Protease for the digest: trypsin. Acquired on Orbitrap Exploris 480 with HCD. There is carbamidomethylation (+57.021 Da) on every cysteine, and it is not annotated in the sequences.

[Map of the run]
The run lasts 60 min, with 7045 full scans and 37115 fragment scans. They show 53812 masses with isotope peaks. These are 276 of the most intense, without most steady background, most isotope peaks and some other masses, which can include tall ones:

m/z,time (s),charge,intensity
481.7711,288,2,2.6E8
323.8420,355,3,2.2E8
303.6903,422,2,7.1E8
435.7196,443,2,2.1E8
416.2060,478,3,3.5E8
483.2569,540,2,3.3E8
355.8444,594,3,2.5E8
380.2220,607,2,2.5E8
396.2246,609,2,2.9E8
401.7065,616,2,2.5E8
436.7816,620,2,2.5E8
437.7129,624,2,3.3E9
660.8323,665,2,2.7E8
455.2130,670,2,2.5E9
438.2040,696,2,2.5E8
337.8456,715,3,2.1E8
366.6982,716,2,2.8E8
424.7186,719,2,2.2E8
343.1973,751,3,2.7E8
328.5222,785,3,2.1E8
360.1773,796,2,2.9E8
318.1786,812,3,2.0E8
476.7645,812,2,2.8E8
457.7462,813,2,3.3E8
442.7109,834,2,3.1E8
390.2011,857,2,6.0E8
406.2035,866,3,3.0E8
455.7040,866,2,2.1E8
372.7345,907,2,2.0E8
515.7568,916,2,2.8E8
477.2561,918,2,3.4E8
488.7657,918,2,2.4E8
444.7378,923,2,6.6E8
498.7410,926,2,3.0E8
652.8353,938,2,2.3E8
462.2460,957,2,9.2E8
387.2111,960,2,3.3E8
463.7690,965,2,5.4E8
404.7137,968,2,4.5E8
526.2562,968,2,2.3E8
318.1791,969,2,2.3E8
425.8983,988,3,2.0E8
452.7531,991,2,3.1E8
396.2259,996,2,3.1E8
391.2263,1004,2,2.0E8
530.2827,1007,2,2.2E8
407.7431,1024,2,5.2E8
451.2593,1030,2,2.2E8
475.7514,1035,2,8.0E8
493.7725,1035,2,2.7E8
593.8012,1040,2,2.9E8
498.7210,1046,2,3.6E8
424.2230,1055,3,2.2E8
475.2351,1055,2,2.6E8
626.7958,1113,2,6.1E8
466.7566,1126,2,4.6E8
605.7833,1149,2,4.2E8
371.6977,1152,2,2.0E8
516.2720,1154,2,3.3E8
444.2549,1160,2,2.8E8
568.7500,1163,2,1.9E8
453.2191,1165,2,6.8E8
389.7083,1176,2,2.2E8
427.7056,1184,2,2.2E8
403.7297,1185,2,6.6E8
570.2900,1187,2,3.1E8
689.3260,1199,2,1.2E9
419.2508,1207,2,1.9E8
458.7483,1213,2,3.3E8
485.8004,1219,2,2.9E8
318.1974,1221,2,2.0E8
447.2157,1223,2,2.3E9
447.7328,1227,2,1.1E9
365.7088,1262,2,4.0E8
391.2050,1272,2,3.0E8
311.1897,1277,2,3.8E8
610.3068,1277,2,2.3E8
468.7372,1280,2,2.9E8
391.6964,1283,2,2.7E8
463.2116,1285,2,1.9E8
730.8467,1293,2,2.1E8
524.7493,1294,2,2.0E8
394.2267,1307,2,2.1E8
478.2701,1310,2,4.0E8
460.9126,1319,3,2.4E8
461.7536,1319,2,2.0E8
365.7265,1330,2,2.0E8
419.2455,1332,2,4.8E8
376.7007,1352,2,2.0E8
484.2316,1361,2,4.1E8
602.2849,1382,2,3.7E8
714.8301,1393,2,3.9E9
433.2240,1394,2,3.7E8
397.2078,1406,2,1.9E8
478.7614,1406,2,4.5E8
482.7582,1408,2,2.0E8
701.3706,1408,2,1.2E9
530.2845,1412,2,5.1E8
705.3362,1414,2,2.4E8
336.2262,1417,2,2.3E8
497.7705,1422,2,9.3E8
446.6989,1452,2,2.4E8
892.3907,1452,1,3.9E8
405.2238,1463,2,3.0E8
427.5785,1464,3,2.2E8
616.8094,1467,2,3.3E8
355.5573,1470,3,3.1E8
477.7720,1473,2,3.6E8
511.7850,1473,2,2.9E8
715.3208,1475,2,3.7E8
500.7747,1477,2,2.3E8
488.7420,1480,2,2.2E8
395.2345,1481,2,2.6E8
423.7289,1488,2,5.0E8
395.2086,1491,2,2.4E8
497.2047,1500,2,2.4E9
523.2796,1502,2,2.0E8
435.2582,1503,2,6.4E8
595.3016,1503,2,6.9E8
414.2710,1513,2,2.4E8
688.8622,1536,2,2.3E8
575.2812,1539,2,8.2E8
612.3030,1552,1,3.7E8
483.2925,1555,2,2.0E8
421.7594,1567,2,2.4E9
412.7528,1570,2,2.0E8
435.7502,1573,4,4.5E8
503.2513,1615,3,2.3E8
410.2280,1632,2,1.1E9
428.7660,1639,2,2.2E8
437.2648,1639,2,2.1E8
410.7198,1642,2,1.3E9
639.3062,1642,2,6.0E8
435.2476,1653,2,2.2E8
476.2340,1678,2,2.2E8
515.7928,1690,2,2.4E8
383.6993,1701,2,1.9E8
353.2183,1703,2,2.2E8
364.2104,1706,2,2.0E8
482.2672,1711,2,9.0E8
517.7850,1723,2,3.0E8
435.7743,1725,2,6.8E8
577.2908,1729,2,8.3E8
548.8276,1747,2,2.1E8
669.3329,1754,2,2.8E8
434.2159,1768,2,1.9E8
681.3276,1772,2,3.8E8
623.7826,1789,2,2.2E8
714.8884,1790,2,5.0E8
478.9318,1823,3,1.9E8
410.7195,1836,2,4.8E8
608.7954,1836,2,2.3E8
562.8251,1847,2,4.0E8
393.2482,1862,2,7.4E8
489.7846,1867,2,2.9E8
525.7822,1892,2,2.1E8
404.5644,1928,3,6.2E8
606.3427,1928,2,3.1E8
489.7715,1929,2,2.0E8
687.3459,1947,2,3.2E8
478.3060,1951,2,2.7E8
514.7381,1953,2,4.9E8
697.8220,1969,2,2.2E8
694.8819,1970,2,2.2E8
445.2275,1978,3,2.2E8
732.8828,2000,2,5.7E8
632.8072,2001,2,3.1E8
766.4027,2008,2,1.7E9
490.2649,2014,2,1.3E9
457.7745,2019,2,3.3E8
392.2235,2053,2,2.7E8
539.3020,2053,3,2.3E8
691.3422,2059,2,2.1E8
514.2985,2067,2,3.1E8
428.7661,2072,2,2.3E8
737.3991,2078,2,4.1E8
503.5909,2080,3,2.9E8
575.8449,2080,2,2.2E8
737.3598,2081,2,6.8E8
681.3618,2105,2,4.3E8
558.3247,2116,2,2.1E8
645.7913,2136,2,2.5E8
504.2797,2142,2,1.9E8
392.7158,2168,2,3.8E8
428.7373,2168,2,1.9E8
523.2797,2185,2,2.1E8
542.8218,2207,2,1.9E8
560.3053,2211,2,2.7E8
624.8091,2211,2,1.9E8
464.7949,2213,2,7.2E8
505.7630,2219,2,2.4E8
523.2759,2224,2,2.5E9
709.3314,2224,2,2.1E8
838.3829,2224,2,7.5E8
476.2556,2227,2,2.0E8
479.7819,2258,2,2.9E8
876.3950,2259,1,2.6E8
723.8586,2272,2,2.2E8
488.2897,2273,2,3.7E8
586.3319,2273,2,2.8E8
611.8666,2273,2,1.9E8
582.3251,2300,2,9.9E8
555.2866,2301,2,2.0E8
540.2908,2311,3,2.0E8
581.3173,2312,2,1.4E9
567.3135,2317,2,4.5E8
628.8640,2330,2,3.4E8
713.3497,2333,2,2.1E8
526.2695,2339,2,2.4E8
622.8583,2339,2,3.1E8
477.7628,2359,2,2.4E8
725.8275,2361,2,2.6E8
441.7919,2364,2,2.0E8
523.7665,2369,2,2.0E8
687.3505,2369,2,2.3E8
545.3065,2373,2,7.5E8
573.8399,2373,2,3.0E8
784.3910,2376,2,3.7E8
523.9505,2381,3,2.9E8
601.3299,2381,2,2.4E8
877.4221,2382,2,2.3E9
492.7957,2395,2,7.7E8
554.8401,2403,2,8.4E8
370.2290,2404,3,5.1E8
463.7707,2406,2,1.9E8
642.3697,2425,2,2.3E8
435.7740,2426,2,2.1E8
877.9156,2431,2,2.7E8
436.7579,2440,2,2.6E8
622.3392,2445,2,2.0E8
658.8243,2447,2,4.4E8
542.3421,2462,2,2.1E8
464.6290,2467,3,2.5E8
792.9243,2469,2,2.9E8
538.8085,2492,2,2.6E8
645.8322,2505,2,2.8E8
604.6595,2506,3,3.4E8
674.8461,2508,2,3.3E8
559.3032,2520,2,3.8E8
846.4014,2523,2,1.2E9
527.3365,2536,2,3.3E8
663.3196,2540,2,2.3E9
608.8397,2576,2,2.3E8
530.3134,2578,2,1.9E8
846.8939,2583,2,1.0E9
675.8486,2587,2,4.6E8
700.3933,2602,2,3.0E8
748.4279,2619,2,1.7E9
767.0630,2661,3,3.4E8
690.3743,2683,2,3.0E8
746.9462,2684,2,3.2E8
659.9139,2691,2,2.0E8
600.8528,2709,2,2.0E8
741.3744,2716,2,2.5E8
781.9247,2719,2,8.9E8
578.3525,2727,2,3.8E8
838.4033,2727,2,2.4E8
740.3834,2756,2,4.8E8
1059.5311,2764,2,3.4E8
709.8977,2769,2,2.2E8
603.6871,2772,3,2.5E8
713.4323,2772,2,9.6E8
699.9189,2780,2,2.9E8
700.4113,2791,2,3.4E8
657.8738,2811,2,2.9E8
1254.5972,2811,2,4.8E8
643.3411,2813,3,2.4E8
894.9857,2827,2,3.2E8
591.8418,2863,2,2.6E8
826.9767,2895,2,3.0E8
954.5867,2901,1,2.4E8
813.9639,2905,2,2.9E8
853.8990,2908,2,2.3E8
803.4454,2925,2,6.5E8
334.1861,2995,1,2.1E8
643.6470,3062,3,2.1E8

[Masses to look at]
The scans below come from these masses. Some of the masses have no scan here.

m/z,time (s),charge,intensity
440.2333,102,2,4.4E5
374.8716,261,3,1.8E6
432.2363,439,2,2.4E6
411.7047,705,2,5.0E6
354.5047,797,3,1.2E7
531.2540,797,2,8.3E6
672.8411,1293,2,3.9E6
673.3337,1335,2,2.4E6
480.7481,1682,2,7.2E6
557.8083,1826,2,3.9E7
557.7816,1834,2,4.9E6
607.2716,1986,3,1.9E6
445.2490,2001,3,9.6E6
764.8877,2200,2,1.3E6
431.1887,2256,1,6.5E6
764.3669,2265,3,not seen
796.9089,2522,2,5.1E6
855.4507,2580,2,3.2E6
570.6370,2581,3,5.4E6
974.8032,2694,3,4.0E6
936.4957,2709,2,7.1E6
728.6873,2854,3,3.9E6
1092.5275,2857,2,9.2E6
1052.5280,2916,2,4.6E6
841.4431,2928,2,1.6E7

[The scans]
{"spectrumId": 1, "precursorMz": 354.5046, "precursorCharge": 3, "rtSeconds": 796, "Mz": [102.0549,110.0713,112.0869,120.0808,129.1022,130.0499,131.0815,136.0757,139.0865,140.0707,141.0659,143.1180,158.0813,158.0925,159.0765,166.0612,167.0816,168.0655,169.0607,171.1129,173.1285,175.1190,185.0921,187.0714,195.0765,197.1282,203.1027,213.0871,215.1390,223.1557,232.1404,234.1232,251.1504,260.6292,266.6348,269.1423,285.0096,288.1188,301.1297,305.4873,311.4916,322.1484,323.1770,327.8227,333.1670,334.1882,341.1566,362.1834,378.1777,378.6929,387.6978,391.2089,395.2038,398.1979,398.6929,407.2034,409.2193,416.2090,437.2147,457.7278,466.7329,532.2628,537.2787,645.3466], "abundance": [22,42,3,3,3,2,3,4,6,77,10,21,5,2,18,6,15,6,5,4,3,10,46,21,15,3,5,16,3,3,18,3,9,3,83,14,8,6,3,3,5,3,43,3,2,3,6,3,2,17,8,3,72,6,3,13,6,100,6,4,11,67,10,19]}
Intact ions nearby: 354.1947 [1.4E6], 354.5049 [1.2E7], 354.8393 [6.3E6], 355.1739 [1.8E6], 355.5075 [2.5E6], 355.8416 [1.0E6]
Peptide: ETGEIHYGR
How sure: almost certain
Close rivals: none close
Labelled peaks:
y1+ 175.1190
y2+ 232.1404
y3+ 395.2038
y4+ 532.2628
y4++ 266.6348
y5+ 645.3466
y5++ 323.1770
y6++ 387.6978
y7++ 416.2090
y8++ 466.7329
y8+++ 311.4916
b3+ 288.1188
y1-NH3+ 158.0925
y3-NH3+ 378.1777
y6-H2O++ 378.6929
y7-H2O++ 407.2034
y8-H2O++ 457.7278
b2-H2O+ 213.0871
a1+ 102.0549
a2+ 203.1027
internal TG-CO 131.0815
internal TG-H2O 141.0659
internal TG 159.0765
internal GE-H2O 169.0607
internal GE 187.0714
internal IH-CO 223.1557
internal IH 251.1504
internal HY 301.1297
internal GEIH 437.2147
immonium H 110.0713
immonium R-NH3 112.0869
immonium Y 136.0757

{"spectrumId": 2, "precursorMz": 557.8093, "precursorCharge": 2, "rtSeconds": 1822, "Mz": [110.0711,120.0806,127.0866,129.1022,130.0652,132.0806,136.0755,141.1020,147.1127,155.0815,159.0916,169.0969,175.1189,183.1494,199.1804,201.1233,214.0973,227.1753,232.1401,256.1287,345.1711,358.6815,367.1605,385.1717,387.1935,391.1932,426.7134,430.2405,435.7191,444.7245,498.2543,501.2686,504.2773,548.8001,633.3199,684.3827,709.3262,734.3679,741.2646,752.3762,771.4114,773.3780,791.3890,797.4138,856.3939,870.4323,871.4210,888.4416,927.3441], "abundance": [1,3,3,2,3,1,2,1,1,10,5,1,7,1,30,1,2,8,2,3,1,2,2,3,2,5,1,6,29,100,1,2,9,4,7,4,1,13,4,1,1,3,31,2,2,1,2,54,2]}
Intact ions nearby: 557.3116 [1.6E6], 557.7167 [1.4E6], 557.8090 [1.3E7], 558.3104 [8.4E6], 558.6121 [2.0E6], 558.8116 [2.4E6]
Peptide: LLPGTELSER
How sure: almost certain
Close rivals: none close
Labelled peaks:
y1+ 175.1189
y3+ 391.1932
y4+ 504.2773
y5+ 633.3199
y6+ 734.3679
y7+ 791.3890
y8+ 888.4416
y8++ 444.7245
y9++ 501.2686
b2+ 227.1753
y6-H2O++ 358.6815
y7-H2O+ 773.3780
y7-H2O++ 387.1935
y8-H2O+ 870.4323
y8-NH3+ 871.4210
y8-H2O++ 435.7191
a2+ 199.1804
precursor-H2O++ 548.8001
internal PG-CO 127.0866
internal PG 155.0815
internal LS 201.1233
internal PGT 256.1287
internal PGTE 385.1717
internal PGTEL 498.2543

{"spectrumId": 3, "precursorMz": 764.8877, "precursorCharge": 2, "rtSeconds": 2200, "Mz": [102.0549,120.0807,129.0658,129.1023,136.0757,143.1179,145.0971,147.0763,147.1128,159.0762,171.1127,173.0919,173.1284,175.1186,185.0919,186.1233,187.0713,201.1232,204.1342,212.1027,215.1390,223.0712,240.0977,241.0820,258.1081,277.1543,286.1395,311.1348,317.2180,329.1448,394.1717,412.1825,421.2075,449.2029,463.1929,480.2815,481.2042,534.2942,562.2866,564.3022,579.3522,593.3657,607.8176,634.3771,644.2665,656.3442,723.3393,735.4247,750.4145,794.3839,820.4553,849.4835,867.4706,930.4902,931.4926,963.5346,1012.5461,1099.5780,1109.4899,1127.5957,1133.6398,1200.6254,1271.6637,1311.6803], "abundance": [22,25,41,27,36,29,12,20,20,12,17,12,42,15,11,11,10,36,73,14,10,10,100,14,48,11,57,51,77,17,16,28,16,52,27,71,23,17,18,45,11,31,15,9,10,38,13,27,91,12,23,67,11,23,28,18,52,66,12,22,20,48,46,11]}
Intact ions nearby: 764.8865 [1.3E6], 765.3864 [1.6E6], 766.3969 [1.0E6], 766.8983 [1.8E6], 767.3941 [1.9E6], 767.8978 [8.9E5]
Peptide: EQATSYVGNVYLGK
How sure: almost certain
Close rivals: none close
Labelled peaks:
y1+ 147.1128
y2+ 204.1342
y3+ 317.2180
y4+ 480.2815
y5+ 579.3522
y7+ 750.4145
y8+ 849.4835
y9+ 1012.5461
y10+ 1099.5780
y11+ 1200.6254
y12+ 1271.6637
b2+ 258.1081
b3+ 329.1448
y1-H2O+ 129.1023
y2-H2O+ 186.1233
b2-H2O+ 240.0977
b2-NH3+ 241.0820
b3-H2O+ 311.1348
b4-H2O+ 412.1825
a1+ 102.0549
internal LG-CO 143.1179
internal AT-CO 145.0971
internal LG 171.1127
internal AT 173.0919
internal YL 277.1543
immonium Y 136.0757

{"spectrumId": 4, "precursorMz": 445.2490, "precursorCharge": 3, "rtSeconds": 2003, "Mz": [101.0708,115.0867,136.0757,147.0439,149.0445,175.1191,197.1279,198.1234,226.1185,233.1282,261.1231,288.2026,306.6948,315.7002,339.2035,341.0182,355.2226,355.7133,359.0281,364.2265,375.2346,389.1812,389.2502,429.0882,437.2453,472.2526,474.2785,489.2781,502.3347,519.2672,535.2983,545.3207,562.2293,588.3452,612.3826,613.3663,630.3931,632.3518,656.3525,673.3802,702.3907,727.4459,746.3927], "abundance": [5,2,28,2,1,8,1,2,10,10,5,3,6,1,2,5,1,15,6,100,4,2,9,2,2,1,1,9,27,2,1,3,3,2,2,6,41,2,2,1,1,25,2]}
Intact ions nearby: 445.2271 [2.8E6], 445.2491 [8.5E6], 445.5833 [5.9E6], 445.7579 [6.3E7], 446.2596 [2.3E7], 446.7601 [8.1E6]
Peptide: unknown
Part of the spectrum fits: YPQLTIR (2+), giving y1+ 175.1191, b2+ 261.1231, y2+ 288.2026, b3+ 389.1812, y3+ 389.2502, y4+ 502.3347, y5+ 630.3931, y6+ 727.4459

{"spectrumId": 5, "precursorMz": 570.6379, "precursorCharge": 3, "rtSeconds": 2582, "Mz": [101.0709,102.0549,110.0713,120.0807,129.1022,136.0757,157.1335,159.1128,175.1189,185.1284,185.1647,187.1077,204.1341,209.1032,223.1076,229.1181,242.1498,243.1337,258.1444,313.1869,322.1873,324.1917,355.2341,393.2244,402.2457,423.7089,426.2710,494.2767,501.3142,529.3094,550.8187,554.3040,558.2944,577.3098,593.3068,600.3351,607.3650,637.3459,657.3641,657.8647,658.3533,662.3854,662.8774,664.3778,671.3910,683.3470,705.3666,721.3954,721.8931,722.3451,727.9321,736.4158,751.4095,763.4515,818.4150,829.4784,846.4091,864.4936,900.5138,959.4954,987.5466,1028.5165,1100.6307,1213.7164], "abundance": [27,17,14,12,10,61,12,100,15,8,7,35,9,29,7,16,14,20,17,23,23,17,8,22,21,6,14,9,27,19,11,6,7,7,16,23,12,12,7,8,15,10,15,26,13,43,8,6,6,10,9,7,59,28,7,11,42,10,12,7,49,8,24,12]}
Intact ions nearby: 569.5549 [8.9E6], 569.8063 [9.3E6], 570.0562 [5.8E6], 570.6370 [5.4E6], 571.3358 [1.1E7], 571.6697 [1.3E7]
Peptide: AGRPTAEYLSYVLNR
How sure: almost certain
Close rivals: none close
Labelled peaks:
y1+ 175.1189
y3+ 402.2457
y4+ 501.3142
y5+ 664.3778
y6+ 751.4095
y7+ 864.4936
b6+ 554.3040
b7+ 683.3470
b8+ 846.4091
b8++ 423.7089
b9+ 959.4954
b10-H2O+ 1028.5165
a2+ 101.0709
a8+ 818.4150
immonium E 102.0549
immonium Y 136.0757
Likely co-fragmented peptide: AHLAPFVPGHSVVQIEGM[+15.9949]LTR (4+), giving b2+ 209.1032, b3+ 322.1873, b4+ 393.2244, y5+ 593.3068, b6+ 637.3459, y6+ 722.3451, b7+ 736.4158

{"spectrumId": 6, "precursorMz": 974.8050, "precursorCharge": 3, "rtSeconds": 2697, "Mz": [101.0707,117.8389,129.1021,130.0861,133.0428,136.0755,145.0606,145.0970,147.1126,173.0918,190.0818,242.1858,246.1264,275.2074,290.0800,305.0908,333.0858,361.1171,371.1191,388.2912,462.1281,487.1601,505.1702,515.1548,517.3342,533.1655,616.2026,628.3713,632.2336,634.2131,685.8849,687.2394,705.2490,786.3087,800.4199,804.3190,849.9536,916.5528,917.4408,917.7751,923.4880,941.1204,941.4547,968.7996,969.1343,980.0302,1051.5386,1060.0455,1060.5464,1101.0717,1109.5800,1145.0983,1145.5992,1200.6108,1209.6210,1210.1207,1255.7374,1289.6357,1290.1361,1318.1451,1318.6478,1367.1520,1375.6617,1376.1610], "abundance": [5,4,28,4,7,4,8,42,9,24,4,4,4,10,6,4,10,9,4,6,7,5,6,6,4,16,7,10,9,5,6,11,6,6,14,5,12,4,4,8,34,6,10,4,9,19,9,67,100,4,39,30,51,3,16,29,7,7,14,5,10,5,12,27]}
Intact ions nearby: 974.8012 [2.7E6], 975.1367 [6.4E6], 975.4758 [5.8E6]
Peptide: TAN[+0.9840]GCEAVCIFVNDDGSRPVLEELKK
How sure: almost certain
Close rivals: none close
Labelled peaks:
y1+ 147.1126
y2+ 275.2074
y3+ 388.2912
y4+ 517.3342
y11+ 1255.7374
y11++ 628.3713
y12++ 685.8849
y14++ 800.4199
y15++ 849.9536
y16++ 923.4880
y17++ 980.0302
y18++ 1060.0455
y19++ 1109.5800
y20++ 1145.0983
y21++ 1209.6210
y22++ 1289.6357
y23++ 1318.1451
y24++ 1375.6617
y24+++ 917.4408
y25+++ 941.1204
b2+ 173.0918
b5+ 505.1702
b6+ 634.2131
b7+ 705.2490
b8+ 804.3190
y1-H2O+ 129.1021
y1-NH3+ 130.0861
y18-NH3++ 1051.5386
y19-NH3++ 1101.0717
y21-H2O++ 1200.6108
y24-NH3++ 1367.1520
b5-H2O+ 487.1601
b6-H2O+ 616.2026
b7-H2O+ 687.2394
b8-H2O+ 786.3087
a2+ 145.0970
precursor-H2O+++ 968.7996
precursor-NH3+++ 969.1343
internal GS 145.0606
internal LK 242.1858
internal CE 290.0800
internal N[+0.9840]GC 333.0858
internal CEA 361.1171
internal N[+0.9840]GCE 462.1281
immonium C(cam) 133.0428
y24+++ iso1 917.7751
y25+++ iso1 941.4547
y18++ iso1 1060.5464
y20++ iso1 1145.5992
y21++ iso1 1210.1207
y22++ iso1 1290.1361
y23++ iso1 1318.6478
y24++ iso1 1376.1610

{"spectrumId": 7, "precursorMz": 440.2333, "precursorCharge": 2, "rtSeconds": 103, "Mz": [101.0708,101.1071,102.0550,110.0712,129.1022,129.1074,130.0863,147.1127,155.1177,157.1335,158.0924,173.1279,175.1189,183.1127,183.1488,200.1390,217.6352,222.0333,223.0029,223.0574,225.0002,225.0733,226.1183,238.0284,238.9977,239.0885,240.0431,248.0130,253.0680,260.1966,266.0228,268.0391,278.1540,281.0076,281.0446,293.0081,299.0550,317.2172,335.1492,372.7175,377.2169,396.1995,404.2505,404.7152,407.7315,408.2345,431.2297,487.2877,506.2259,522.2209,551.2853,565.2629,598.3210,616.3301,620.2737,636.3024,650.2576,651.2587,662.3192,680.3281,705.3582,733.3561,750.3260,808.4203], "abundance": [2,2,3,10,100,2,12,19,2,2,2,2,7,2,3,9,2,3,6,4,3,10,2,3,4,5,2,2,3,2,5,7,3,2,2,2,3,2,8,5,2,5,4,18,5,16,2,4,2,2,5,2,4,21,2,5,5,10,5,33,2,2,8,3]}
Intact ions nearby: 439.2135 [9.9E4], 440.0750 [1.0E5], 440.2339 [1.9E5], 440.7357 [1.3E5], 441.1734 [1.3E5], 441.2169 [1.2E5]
Peptide: AKEM[+15.9949]SGLK
How sure: almost certain
Close rivals: none close
Labelled peaks:
y1+ 147.1127
y2+ 260.1966
y3+ 317.2172
y4+ 404.2505
y5+ 551.2853
y6+ 680.3281
y7+ 808.4203
y7++ 404.7152
b2+ 200.1390
b6+ 620.2737
b7+ 733.3561
y1-H2O+ 129.1022
y1-NH3+ 130.0863
y5-CH4SO+ 487.2877
y6-CH4SO+ 616.3301
y6-H2O+ 662.3192
y7-CH4SO++ 372.7175
y7-NH3++ 396.1995
b2-NH3+ 183.1127
a7+ 705.3582
precursor-CH4SO++ 408.2345
precursor-H2O++ 431.2297
immonium K 101.1071
immonium E 102.0550

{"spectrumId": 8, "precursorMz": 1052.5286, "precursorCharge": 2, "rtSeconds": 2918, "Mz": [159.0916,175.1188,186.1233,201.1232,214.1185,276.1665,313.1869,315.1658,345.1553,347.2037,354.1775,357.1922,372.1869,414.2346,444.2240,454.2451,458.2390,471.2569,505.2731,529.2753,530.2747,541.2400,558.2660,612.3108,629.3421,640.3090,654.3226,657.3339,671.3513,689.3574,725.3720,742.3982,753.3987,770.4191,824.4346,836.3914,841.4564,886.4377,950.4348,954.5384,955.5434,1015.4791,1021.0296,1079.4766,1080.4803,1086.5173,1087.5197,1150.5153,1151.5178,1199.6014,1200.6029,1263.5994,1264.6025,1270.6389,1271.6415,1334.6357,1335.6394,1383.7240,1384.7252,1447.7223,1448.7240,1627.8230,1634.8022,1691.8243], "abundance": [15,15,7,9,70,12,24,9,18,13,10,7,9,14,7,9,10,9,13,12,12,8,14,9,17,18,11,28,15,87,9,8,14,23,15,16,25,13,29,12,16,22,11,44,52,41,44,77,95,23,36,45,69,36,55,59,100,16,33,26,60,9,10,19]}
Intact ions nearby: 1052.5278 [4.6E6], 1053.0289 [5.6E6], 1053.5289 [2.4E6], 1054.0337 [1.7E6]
Peptide: VNVTGWLALAENM[+15.9949]PSGTATR
How sure: almost certain
Close rivals: none close
Labelled peaks:
y1+ 175.1188
y2+ 276.1665
y3+ 347.2037
y5+ 505.2731
y7+ 689.3574
y8+ 836.3914
y9+ 950.4348
y10+ 1079.4766
y11+ 1150.5153
y12+ 1263.5994
y13+ 1334.6357
y14+ 1447.7223
b2+ 214.1185
b3+ 313.1869
b4+ 414.2346
b5+ 471.2569
b6+ 657.3339
b7+ 770.4191
b8+ 841.4564
b9+ 954.5384
y7-H2O+ 671.3513
y9-CH4SO+ 886.4377
y10-CH4SO+ 1015.4791
y11-CH4SO+ 1086.5173
y12-CH4SO+ 1199.6014
y13-CH4SO+ 1270.6389
y14-CH4SO+ 1383.7240
b6-NH3+ 640.3090
b7-NH3+ 753.3987
b8-NH3+ 824.4346
a2+ 186.1233
a6+ 629.3421
internal VT 201.1232
internal NVT 315.1658
internal TGW 345.1553
internal GWL 357.1922
internal NVTG 372.1869
internal VTGW 444.2240
internal TGWL 458.2390
immonium W 159.0916
y10+ iso1 1080.4803
y11-CH4SO+ iso1 1087.5197
y11+ iso1 1151.5178
y12+ iso1 1264.6025
y13-CH4SO+ iso1 1271.6415

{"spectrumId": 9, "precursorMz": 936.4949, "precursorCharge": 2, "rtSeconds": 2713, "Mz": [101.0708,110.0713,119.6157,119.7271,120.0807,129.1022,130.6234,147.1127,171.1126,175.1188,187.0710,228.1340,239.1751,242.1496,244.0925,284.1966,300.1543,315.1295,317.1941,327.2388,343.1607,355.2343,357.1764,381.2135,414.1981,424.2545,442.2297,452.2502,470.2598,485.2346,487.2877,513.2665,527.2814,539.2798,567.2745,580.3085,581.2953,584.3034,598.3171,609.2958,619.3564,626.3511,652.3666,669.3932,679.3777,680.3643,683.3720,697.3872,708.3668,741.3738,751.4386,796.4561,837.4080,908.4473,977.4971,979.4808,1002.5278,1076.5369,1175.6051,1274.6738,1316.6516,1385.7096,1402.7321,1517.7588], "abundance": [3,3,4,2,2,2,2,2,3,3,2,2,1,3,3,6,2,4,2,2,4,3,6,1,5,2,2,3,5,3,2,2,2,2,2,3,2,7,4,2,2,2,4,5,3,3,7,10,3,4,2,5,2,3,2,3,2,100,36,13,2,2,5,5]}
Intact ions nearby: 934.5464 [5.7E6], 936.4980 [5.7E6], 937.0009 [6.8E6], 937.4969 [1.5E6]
Peptide: IGLADQVVPAAEVYEAAR
How sure: almost certain
Close rivals: none close
Labelled peaks:
y1+ 175.1188
y3+ 317.1941
y5+ 609.2958
y6+ 708.3668
y7+ 837.4080
y8+ 908.4473
y9+ 979.4808
y10+ 1076.5369
y11+ 1175.6051
y12+ 1274.6738
y13+ 1402.7321
y14+ 1517.7588
b2+ 171.1126
b3+ 284.1966
b4+ 355.2343
b5+ 470.2598
b6+ 598.3171
b7+ 697.3872
b8+ 796.4561
y13-NH3+ 1385.7096
b5-H2O+ 452.2502
b6-H2O+ 580.3085
b6-NH3+ 581.2953
b7-H2O+ 679.3777
b7-NH3+ 680.3643
a4+ 327.2388
a7+ 669.3932
internal AD 187.0710
internal QV 228.1340
internal GLA 242.1496
internal DQ 244.0925
internal LAD 300.1543
internal ADQ 315.1295
internal DQV 343.1607
internal GLAD 357.1764
internal ADQV 414.1981
internal QVVP 424.2545
internal DQVV 442.2297
immonium Q 101.0708

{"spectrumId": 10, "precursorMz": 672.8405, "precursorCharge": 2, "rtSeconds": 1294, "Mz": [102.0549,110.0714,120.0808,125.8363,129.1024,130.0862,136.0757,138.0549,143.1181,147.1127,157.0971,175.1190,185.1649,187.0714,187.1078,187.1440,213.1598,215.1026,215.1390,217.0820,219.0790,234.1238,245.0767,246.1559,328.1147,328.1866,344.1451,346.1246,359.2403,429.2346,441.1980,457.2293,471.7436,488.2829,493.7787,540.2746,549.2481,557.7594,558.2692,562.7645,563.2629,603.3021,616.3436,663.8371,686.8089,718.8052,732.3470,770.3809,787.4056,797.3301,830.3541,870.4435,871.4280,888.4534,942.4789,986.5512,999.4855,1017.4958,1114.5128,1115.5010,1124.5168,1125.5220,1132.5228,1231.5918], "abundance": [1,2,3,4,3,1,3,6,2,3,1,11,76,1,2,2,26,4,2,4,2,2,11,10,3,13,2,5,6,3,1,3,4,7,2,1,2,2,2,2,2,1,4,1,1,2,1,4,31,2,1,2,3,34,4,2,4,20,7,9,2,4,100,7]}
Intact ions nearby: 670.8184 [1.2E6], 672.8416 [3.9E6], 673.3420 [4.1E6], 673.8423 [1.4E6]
Peptide: LVDETNGQELAR
How sure: almost certain
Close rivals: none close
Labelled peaks:
y1+ 175.1190
y2+ 246.1559
y3+ 359.2403
y4+ 488.2829
y5+ 616.3436
y7+ 787.4056
y8+ 888.4534
y9+ 1017.4958
y10+ 1132.5228
y11+ 1231.5918
b2+ 213.1598
b3+ 328.1866
b4+ 457.2293
y7-NH3+ 770.3809
y8-H2O+ 870.4435
y8-NH3+ 871.4280
y9-H2O+ 999.4855
y10-H2O+ 1114.5128
y10-NH3+ 1115.5010
y10-H2O++ 557.7594
a2+ 185.1649
a4+ 429.2346
precursor-H2O++ 663.8371
internal VD-CO 187.1078
internal VD 215.1026
internal DE-CO 217.0820
internal DE 245.0767
internal DET-H2O 328.1147
internal VDE 344.1451
internal DET 346.1246
immonium E 102.0549

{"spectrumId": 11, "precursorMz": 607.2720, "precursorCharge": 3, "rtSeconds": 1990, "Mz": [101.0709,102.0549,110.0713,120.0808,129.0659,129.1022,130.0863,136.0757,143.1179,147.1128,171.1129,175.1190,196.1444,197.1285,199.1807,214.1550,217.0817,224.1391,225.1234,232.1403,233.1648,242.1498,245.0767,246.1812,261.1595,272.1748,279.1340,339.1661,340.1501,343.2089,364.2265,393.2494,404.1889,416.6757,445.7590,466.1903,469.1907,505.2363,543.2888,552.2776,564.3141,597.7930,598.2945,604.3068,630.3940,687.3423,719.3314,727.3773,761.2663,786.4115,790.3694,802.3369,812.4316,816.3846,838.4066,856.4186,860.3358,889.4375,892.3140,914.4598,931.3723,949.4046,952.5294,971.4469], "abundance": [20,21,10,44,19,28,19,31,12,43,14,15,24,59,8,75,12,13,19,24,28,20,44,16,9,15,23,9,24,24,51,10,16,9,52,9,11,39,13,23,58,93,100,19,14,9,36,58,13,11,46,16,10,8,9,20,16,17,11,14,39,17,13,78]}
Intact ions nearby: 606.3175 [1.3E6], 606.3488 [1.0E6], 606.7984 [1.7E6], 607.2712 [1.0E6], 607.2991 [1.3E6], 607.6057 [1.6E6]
Peptide: GDHFGSCVAVADVTGDGR
How sure: almost certain
Close rivals: none close
Labelled peaks:
y1+ 175.1190
y2+ 232.1403
y4+ 404.1889
y5+ 505.2363
y6+ 604.3068
y7+ 719.3314
y8+ 790.3694
y9+ 889.4375
b7+ 761.2663
b8+ 860.3358
b9+ 931.3723
b9++ 466.1903
immonium H 110.0713
immonium F 120.0808
Likely co-fragmented peptide: QIDEYGNFVK (2+), giving y1+ 147.1128, b2+ 242.1498, y2+ 246.1812, y3+ 393.2494, y5+ 564.3141, y6+ 727.3773, y7+ 856.4186, y8+ 971.4469

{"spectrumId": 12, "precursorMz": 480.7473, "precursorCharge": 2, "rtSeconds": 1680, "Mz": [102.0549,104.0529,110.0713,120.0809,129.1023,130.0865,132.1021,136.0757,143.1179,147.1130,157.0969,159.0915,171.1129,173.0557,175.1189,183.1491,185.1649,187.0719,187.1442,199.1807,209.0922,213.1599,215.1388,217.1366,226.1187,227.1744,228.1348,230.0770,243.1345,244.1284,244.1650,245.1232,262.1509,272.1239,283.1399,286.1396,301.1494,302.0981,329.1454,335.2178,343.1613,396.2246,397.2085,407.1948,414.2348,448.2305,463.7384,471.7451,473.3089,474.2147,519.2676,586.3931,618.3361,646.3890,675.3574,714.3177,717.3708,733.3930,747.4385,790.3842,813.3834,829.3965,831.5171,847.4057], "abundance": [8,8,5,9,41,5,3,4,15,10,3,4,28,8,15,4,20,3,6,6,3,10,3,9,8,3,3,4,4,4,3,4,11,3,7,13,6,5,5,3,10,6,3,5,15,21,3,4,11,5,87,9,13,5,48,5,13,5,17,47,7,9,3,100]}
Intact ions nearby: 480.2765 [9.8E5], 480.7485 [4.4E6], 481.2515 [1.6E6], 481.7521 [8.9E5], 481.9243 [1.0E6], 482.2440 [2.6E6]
Peptide: LGDGVAWSR
How sure: almost certain
Close rivals: none close
Labelled peaks:
y1+ 175.1189
y2+ 262.1509
y3+ 448.2305
y4+ 519.2676
y5+ 618.3361
y6+ 675.3574
y7+ 790.3842
y8+ 847.4057
b2+ 171.1129
b3+ 286.1396
b4+ 343.1613
y2-NH3+ 245.1232
y8-H2O+ 829.3965
a2+ 143.1179
precursor-H2O++ 471.7451
internal GV-CO 129.1023
internal GV 157.0969
internal GD 173.0557
internal GVA 228.1348
internal GDG 230.0770
internal DGV 272.1239
internal GDGV 329.1454
immonium W 159.0915

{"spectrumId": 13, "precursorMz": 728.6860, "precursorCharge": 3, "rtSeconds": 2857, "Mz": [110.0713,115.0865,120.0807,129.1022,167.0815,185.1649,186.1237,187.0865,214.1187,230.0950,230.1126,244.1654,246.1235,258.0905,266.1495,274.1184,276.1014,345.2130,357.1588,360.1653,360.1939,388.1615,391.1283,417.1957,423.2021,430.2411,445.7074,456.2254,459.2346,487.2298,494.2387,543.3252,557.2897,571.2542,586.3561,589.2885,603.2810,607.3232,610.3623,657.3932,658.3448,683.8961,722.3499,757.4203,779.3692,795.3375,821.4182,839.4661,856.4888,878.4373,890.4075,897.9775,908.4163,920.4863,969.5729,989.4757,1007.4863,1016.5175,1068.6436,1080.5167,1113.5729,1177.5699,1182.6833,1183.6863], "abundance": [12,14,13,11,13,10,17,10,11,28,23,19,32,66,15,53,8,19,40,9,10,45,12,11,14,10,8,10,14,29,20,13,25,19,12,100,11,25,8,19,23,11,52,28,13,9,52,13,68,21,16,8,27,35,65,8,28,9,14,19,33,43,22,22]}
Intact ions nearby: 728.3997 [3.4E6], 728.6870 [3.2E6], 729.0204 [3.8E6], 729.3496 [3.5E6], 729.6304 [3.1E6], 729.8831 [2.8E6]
Peptide: VIM[+15.9949]QDFTGVPCVVDLATM[+15.9949]R
How sure: almost certain
Close rivals: none close
Labelled peaks:
y3+ 423.2021
y4+ 494.2387
y5+ 607.3232
y6+ 722.3499
y7+ 821.4182
y8+ 920.4863
y9+ 1080.5167
y10+ 1177.5699
y10++ 589.2885
b3+ 360.1939
b5+ 603.2810
b8+ 908.4163
b9+ 1007.4863
y4-CH4SO+ 430.2411
y5-CH4SO+ 543.3252
y7-CH4SO+ 757.4203
y8-CH4SO+ 856.4888
y9-CH4SO+ 1016.5175
y10-CH4SO+ 1113.5729
y10-CH4SO++ 557.2897
b8-H2O+ 890.4075
b9-H2O+ 989.4757
a2+ 185.1649
internal VPC 357.1588
internal M[+15.9949]QD 391.1283
internal VPCV 456.2254
internal PCVVD 571.2542
immonium F 120.0807

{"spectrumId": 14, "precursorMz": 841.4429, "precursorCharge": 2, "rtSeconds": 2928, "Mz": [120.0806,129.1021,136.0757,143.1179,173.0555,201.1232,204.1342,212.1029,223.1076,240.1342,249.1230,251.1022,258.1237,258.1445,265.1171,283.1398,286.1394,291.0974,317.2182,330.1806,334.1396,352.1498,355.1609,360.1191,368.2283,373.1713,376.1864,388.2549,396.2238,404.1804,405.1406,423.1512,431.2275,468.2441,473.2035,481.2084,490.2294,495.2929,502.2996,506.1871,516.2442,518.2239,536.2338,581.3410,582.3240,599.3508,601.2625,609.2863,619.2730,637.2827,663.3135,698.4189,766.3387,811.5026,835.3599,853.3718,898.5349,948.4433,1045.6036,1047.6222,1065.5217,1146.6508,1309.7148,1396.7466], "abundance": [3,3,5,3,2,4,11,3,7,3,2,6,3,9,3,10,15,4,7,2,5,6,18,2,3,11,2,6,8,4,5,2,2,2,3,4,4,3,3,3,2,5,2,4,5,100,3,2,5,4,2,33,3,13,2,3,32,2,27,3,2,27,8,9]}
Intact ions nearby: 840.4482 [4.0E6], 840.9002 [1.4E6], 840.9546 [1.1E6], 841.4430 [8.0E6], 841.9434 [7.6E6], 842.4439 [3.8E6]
Peptide: DGISYTFSIVPNALGK
How sure: almost certain
Close rivals: none close
Labelled peaks:
y2+ 204.1342
y3+ 317.2182
y4+ 388.2549
y5+ 502.2996
y6+ 599.3508
y7+ 698.4189
y8+ 811.5026
y9+ 898.5349
y10+ 1045.6036
y11+ 1146.6508
y12+ 1309.7148
y13+ 1396.7466
b2+ 173.0555
b3+ 286.1394
b4+ 373.1713
b5+ 536.2338
b6+ 637.2827
y1-H2O+ 129.1021
y6-NH3+ 582.3240
b4-H2O+ 355.1609
b5-H2O+ 518.2239
b6-H2O+ 619.2730
b7-H2O+ 766.3387
b8-H2O+ 853.3718
b10-H2O+ 1065.5217
a3+ 258.1445
a6+ 609.2863
internal IS 201.1232
internal PN 212.1029
internal SY-CO 223.1076
internal TF 249.1230
internal SY 251.1022
internal YT 265.1171
internal PNA 283.1398
internal SYT-H2O 334.1396
internal SYT 352.1498
internal PNAL 396.2238
immonium F 120.0806
immonium Y 136.0757

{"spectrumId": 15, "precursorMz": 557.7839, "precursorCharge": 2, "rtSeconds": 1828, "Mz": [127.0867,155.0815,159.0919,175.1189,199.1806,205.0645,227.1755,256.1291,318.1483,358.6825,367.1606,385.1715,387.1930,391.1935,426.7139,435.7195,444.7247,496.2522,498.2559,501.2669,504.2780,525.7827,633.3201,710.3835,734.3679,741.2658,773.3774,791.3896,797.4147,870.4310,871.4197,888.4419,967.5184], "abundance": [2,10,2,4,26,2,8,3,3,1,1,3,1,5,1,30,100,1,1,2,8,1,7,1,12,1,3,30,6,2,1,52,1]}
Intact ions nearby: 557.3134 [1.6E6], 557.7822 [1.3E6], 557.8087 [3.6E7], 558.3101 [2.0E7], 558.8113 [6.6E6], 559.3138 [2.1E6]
Peptide: M[+15.9949]GISTIASYR
How sure: highly likely
Close rivals: none close
Labelled peaks:
y1+ 175.1189
y4+ 496.2522
y6+ 710.3835
y7+ 797.4147
y9+ 967.5184
b2+ 205.0645
b3+ 318.1483
precursor-CH4SO++ 525.7827
Likely co-fragmented peptide: LLPGTELSER (2+), giving b2+ 227.1755, y3+ 391.1935, y4+ 504.2780, y5+ 633.3201, y6+ 734.3679, y7+ 791.3896, y8+ 888.4419

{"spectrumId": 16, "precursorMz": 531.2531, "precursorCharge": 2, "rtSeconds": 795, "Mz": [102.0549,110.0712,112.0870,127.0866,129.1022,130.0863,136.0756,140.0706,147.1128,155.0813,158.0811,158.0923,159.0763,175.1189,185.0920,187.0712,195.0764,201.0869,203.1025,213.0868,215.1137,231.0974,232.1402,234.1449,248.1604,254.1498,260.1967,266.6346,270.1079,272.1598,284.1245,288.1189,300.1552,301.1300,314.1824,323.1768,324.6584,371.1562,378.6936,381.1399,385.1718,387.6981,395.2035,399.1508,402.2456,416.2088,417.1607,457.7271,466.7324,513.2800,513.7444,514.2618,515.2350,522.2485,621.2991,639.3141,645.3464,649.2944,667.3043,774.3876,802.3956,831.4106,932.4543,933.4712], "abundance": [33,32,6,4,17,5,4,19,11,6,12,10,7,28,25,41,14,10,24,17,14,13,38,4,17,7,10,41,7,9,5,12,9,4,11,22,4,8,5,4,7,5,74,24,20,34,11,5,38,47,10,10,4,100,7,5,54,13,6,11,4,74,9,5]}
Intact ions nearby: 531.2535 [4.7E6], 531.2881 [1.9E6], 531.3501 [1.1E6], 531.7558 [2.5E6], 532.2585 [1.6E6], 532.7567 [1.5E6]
The same neutral mass as scan 1, in a different charge state and at about the same time. Recurring here: that scan's y2+, y3+, y4++, y5+, y5++, y6++, y7++ and y8++.
Peptide: ETGEIHYGR
How sure: almost certain
Close rivals: none close
Labelled peaks:
y1+ 175.1189
y2+ 232.1402
y3+ 395.2035
y4++ 266.6346
y5+ 645.3464
y5++ 323.1768
y6+ 774.3876
y6++ 387.6981
y7+ 831.4106
y7++ 416.2088
y8+ 932.4543
y8++ 466.7324
b2+ 231.0974
b3+ 288.1189
b4+ 417.1607
b6+ 667.3043
y1-NH3+ 158.0923
y2-NH3+ 215.1137
y4-NH3+ 515.2350
y6-H2O++ 378.6936
y8-H2O++ 457.7271
b2-H2O+ 213.0868
b3-H2O+ 270.1079
b4-H2O+ 399.1508
b6-H2O+ 649.2944
a1+ 102.0549
a2+ 203.1025
precursor-H2O++ 522.2485
internal TG 159.0763
internal GE 187.0712
internal GEI 300.1552
internal HY 301.1300
immonium H 110.0712
immonium R-NH3 112.0870
immonium Y 136.0756

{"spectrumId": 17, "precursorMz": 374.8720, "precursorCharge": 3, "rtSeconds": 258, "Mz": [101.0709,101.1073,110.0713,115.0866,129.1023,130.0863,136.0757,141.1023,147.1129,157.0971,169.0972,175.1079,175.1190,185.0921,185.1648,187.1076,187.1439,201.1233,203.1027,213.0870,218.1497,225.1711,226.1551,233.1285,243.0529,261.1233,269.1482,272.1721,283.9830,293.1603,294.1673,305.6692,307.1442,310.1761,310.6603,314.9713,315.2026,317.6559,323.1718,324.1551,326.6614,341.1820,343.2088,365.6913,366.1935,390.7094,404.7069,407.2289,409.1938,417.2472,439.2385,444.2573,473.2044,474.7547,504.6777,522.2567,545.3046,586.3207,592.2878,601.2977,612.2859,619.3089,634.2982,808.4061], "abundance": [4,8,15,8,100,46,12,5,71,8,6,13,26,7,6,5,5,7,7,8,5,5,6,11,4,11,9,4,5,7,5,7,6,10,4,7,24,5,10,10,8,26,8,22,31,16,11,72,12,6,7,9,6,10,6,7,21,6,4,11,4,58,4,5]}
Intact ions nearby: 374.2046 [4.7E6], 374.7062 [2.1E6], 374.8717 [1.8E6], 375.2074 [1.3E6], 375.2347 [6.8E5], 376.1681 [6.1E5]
Peptide: RHDKDGVPAK
How sure: almost certain
Close rivals: none close
Labelled peaks:
y1+ 147.1129
y2+ 218.1497
y3+ 315.2026
y6+ 586.3207
b2+ 294.1673
b3+ 409.1938
b4++ 269.1482
b5++ 326.6614
b7+ 808.4061
b7++ 404.7069
y1-H2O+ 129.1023
y1-NH3+ 130.0863
y2-NH3+ 201.1233
b5-H2O++ 317.6559
immonium K 101.1073
immonium H 110.0713

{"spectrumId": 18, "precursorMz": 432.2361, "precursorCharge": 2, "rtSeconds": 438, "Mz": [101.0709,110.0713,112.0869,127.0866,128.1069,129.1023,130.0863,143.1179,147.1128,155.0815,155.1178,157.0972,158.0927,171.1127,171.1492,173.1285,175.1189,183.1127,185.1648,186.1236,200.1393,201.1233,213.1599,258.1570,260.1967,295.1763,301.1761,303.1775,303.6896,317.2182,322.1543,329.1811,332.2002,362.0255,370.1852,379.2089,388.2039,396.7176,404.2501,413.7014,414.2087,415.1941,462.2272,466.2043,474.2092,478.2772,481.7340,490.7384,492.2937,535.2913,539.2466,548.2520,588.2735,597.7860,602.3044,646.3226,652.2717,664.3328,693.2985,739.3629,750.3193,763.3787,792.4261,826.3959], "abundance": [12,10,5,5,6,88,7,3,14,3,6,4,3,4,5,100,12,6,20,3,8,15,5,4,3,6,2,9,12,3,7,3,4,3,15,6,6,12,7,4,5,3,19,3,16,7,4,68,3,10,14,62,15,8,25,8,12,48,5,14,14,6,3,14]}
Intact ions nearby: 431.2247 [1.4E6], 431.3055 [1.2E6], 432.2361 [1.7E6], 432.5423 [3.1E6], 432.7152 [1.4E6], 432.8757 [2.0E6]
Compared with scan 7, this peptide measures about 15.99 Da lighter. Shared peaks include that scan's b2+, y1+, y2+, y3+ and y4+. Shifted by that mass, divided by the ion's charge: that scan's y5+ to 535.2913, y6+ to 664.3328, y7+ to 792.4261, y7++ to 396.7176.
Peptide: AKEMSGLK
How sure: almost certain
Close rivals: none close
Labelled peaks:
y1+ 147.1128
y2+ 260.1967
y3+ 317.2182
y4+ 404.2501
y5+ 535.2913
y6+ 664.3328
y7+ 792.4261
y7++ 396.7176
b2+ 200.1393
b3+ 329.1811
y1-H2O+ 129.1023
y1-NH3+ 130.0863
y6-H2O+ 646.3226
y7-NH3++ 388.2039
b2-NH3+ 183.1127

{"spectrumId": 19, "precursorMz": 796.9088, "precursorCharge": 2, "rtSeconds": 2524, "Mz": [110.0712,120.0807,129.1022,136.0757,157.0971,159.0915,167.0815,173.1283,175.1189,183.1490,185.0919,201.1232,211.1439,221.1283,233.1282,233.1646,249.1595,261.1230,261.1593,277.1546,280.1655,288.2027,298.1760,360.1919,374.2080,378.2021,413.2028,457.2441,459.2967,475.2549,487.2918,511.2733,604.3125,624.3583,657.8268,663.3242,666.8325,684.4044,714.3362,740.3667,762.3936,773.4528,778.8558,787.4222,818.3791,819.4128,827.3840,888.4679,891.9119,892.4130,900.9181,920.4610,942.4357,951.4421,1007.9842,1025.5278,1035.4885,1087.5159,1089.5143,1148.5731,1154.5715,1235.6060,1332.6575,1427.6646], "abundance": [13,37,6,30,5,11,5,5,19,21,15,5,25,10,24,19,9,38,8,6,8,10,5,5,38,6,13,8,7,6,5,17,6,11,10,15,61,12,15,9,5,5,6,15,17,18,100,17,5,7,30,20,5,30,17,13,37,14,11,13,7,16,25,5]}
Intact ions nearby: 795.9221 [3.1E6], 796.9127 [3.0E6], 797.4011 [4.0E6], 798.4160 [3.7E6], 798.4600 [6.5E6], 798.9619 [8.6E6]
Peptide: IFPSIDTGVCAASVR
How sure: almost certain
Close rivals: none close
Labelled peaks:
y1+ 175.1189
y6+ 663.3242
y7+ 762.3936
y8+ 819.4128
y9+ 920.4610
y10+ 1035.4885
y11+ 1148.5731
y12+ 1235.6060
y13+ 1332.6575
y13++ 666.8325
y14++ 740.3667
b2+ 261.1593
y13-H2O++ 657.8268
a2+ 233.1646
internal PSI-H2O 280.1655
internal PSI 298.1760
internal PSID 413.2028
immonium F 120.0807

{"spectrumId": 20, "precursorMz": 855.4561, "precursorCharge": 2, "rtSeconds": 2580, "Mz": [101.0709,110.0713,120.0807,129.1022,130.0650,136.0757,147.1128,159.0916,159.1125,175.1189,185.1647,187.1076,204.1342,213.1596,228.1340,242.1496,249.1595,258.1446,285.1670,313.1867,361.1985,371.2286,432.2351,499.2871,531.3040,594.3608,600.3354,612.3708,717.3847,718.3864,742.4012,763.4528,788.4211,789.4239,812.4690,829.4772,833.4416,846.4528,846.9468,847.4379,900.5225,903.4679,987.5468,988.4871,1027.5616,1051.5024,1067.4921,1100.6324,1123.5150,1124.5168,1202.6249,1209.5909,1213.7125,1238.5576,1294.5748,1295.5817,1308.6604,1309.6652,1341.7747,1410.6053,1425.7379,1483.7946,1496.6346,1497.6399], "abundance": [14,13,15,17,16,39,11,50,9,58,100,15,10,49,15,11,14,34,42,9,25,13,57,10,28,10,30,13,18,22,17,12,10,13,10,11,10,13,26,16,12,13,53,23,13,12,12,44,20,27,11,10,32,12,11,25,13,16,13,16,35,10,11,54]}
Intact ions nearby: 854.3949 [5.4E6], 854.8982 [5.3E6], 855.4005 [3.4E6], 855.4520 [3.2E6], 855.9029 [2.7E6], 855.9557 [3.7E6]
Peptide: AGRPTAEYLSYVLNR
How sure: highly likely
Close rivals: none close
Labelled peaks:
y1+ 175.1189
y8+ 1027.5616
y12+ 1425.7379
b3+ 285.1670
b11+ 1209.5909
b12+ 1308.6604
a2+ 101.0709
precursor-H2O++ 846.4528
precursor-NH3++ 846.9468
immonium Y 136.0757
b12+ iso1 1309.6652

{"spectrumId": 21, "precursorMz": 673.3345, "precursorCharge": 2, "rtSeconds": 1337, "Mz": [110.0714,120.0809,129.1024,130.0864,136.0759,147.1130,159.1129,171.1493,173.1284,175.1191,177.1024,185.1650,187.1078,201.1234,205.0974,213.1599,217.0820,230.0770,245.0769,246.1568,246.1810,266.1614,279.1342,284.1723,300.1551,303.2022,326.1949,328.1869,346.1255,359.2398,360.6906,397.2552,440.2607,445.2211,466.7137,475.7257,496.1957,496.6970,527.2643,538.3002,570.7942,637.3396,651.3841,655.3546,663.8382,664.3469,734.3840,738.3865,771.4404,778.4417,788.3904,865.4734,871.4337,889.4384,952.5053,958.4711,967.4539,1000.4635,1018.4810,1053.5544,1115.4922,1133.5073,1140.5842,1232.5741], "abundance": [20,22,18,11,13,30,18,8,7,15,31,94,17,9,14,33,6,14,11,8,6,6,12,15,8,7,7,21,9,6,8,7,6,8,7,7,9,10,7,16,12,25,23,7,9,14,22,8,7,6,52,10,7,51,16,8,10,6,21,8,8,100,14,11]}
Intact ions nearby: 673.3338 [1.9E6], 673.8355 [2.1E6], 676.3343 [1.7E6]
Relative to scan 10, this peptide measures about 0.99 Da heavier. Recurring here: that scan's b2+, b3+, y1+, y2+ and y3+. Shifted by that mass: scan 10's y7+ to 788.3904, y8+ to 889.4384, y9+ to 1018.4810, y10+ to 1133.5073, y11+ to 1232.5741.
Peptide: LVDETN[+0.9840]GQELAR
How sure: highly likely
Close rivals: LVDETNGQ[+0.9840]ELAR [less likely]
Localization is not certain.
Labelled peaks (first sequence):
y1+ 175.1191
y2+ 246.1568
y3+ 359.2398
y7+ 788.3904
y8+ 889.4384
y8++ 445.2211
y9+ 1018.4810
y10+ 1133.5073
y11+ 1232.5741
b2+ 213.1599
b3+ 328.1869
y6-H2O+ 655.3546
y8-H2O+ 871.4337
y9-H2O+ 1000.4635
y10-H2O+ 1115.4922
a2+ 185.1650
internal TN[+0.9840] 217.0820
internal DE 245.0769
internal DET 346.1255

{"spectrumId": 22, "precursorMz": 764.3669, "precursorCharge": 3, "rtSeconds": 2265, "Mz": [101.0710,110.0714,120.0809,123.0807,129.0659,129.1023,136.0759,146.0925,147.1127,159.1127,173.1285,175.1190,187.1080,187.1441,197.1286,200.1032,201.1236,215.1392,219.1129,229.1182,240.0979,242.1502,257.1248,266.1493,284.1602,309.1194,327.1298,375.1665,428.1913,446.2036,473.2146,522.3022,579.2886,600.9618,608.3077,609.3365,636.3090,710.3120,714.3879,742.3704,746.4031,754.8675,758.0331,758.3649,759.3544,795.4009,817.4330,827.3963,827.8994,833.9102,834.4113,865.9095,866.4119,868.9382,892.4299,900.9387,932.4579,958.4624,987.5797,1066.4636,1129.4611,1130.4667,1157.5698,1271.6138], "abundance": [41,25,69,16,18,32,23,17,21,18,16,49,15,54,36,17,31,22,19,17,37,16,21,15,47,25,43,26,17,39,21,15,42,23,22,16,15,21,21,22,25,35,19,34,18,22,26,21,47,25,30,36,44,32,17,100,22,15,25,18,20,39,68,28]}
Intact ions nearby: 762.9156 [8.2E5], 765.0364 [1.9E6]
Peptide: QQSFPSVVM[+15.9949]NPQDAHSAYIR
How sure: almost certain
Close rivals: none close
Labelled peaks:
y1+ 175.1190
y4+ 522.3022
y5+ 609.3365
y7+ 817.4330
y8+ 932.4579
y10+ 1157.5698
y10++ 579.2886
y11+ 1271.6138
y11++ 636.3090
y16++ 900.9387
b2+ 257.1248
y16-CH4SO++ 868.9382
y16-NH3++ 892.4299
b2-NH3+ 240.0979
b3-NH3+ 327.1298
b4-H2O+ 473.2146
a1+ 101.0710
precursor-H2O+++ 758.3649
internal SV-CO 159.1127
internal SV 187.1080
internal PSV-H2O 266.1493
internal PSV 284.1602
immonium H 110.0714
immonium F 120.0809
immonium Y 136.0759

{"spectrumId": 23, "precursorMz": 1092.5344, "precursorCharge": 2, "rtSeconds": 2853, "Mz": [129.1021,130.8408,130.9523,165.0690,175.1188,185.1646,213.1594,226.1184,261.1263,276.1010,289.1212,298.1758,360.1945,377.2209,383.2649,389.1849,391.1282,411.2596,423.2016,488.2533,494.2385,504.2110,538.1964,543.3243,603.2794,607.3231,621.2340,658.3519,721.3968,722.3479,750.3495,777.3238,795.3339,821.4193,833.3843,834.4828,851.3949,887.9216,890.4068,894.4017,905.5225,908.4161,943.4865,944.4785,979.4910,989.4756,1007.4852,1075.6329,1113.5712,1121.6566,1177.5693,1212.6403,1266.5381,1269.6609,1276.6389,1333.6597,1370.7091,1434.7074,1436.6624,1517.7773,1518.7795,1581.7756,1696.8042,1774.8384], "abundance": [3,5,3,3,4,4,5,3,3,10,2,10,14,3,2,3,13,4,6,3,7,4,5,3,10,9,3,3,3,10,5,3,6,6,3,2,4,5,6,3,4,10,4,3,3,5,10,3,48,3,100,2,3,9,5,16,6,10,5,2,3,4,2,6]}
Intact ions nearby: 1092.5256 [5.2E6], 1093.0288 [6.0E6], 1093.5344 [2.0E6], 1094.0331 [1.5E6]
The same neutral mass as scan 13, in a different charge state and at about the same time. Shared peaks include that scan's b8+, b9+, y3+, y4+, y5+, y6+, y7+ and y10+.
Peptide: VIM[+15.9949]QDFTGVPCVVDLATM[+15.9949]R
How sure: highly likely
Close rivals: none close
Labelled peaks:
y1+ 175.1188
y3+ 423.2016
y4+ 494.2385
y5+ 607.3231
y6+ 722.3479
y7+ 821.4193
y10+ 1177.5693
y11+ 1276.6389
y12+ 1333.6597
y13+ 1434.7074
y14+ 1581.7756
y15+ 1696.8042
b2+ 213.1594
b3+ 360.1945
b4+ 488.2533
b5+ 603.2794
b6+ 750.3495
b7+ 851.3949
b8+ 908.4161
b9+ 1007.4852
y5-CH4SO+ 543.3243
y6-CH4SO+ 658.3519
y10-CH4SO+ 1113.5712
y11-CH4SO+ 1212.6403
y12-CH4SO+ 1269.6609
y13-CH4SO+ 1370.7091
y14-CH4SO+ 1517.7773
b7-H2O+ 833.3843
b8-H2O+ 890.4068
b9-CH4SO+ 943.4865
b9-H2O+ 989.4756
a2+ 185.1646
a9+ 979.4910
internal IM[+15.9949] 261.1263
internal M[+15.9949]Q 276.1010
internal IM[+15.9949]Q 389.1849
internal M[+15.9949]QD 391.1282
internal IM[+15.9949]QD 504.2110
internal M[+15.9949]QDF 538.1964
y14-CH4SO+ iso1 1518.7795

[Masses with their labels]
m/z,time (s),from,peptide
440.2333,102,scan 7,AKEM[+15.9949]SGLK
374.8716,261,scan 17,RHDKDGVPAK
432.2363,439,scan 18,AKEMSGLK
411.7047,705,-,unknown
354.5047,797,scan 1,ETGEIHYGR
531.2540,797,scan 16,ETGEIHYGR
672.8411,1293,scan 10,LVDETNGQELAR
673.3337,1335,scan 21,LVDETN[+0.9840]GQELAR (site uncertain)
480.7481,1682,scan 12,LGDGVAWSR
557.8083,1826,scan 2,LLPGTELSER
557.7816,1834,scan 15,M[+15.9949]GISTIASYR
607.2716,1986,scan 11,GDHFGSCVAVADVTGDGR
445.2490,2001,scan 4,unknown
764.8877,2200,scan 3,EQATSYVGNVYLGK
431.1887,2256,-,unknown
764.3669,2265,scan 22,QQSFPSVVM[+15.9949]NPQDAHSAYIR
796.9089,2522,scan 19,IFPSIDTGVCAASVR
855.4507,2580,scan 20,AGRPTAEYLSYVLNR
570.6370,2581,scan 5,AGRPTAEYLSYVLNR
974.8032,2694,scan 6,TAN[+0.9840]GCEAVCIFVNDDGSRPVLEELKK
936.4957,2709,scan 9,IGLADQVVPAAEVYEAAR
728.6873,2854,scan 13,VIM[+15.9949]QDFTGVPCVVDLATM[+15.9949]R
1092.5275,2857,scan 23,VIM[+15.9949]QDFTGVPCVVDLATM[+15.9949]R
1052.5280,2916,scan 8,VNVTGWLALAENM[+15.9949]PSGTATR
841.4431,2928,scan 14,DGISYTFSIVPNALGK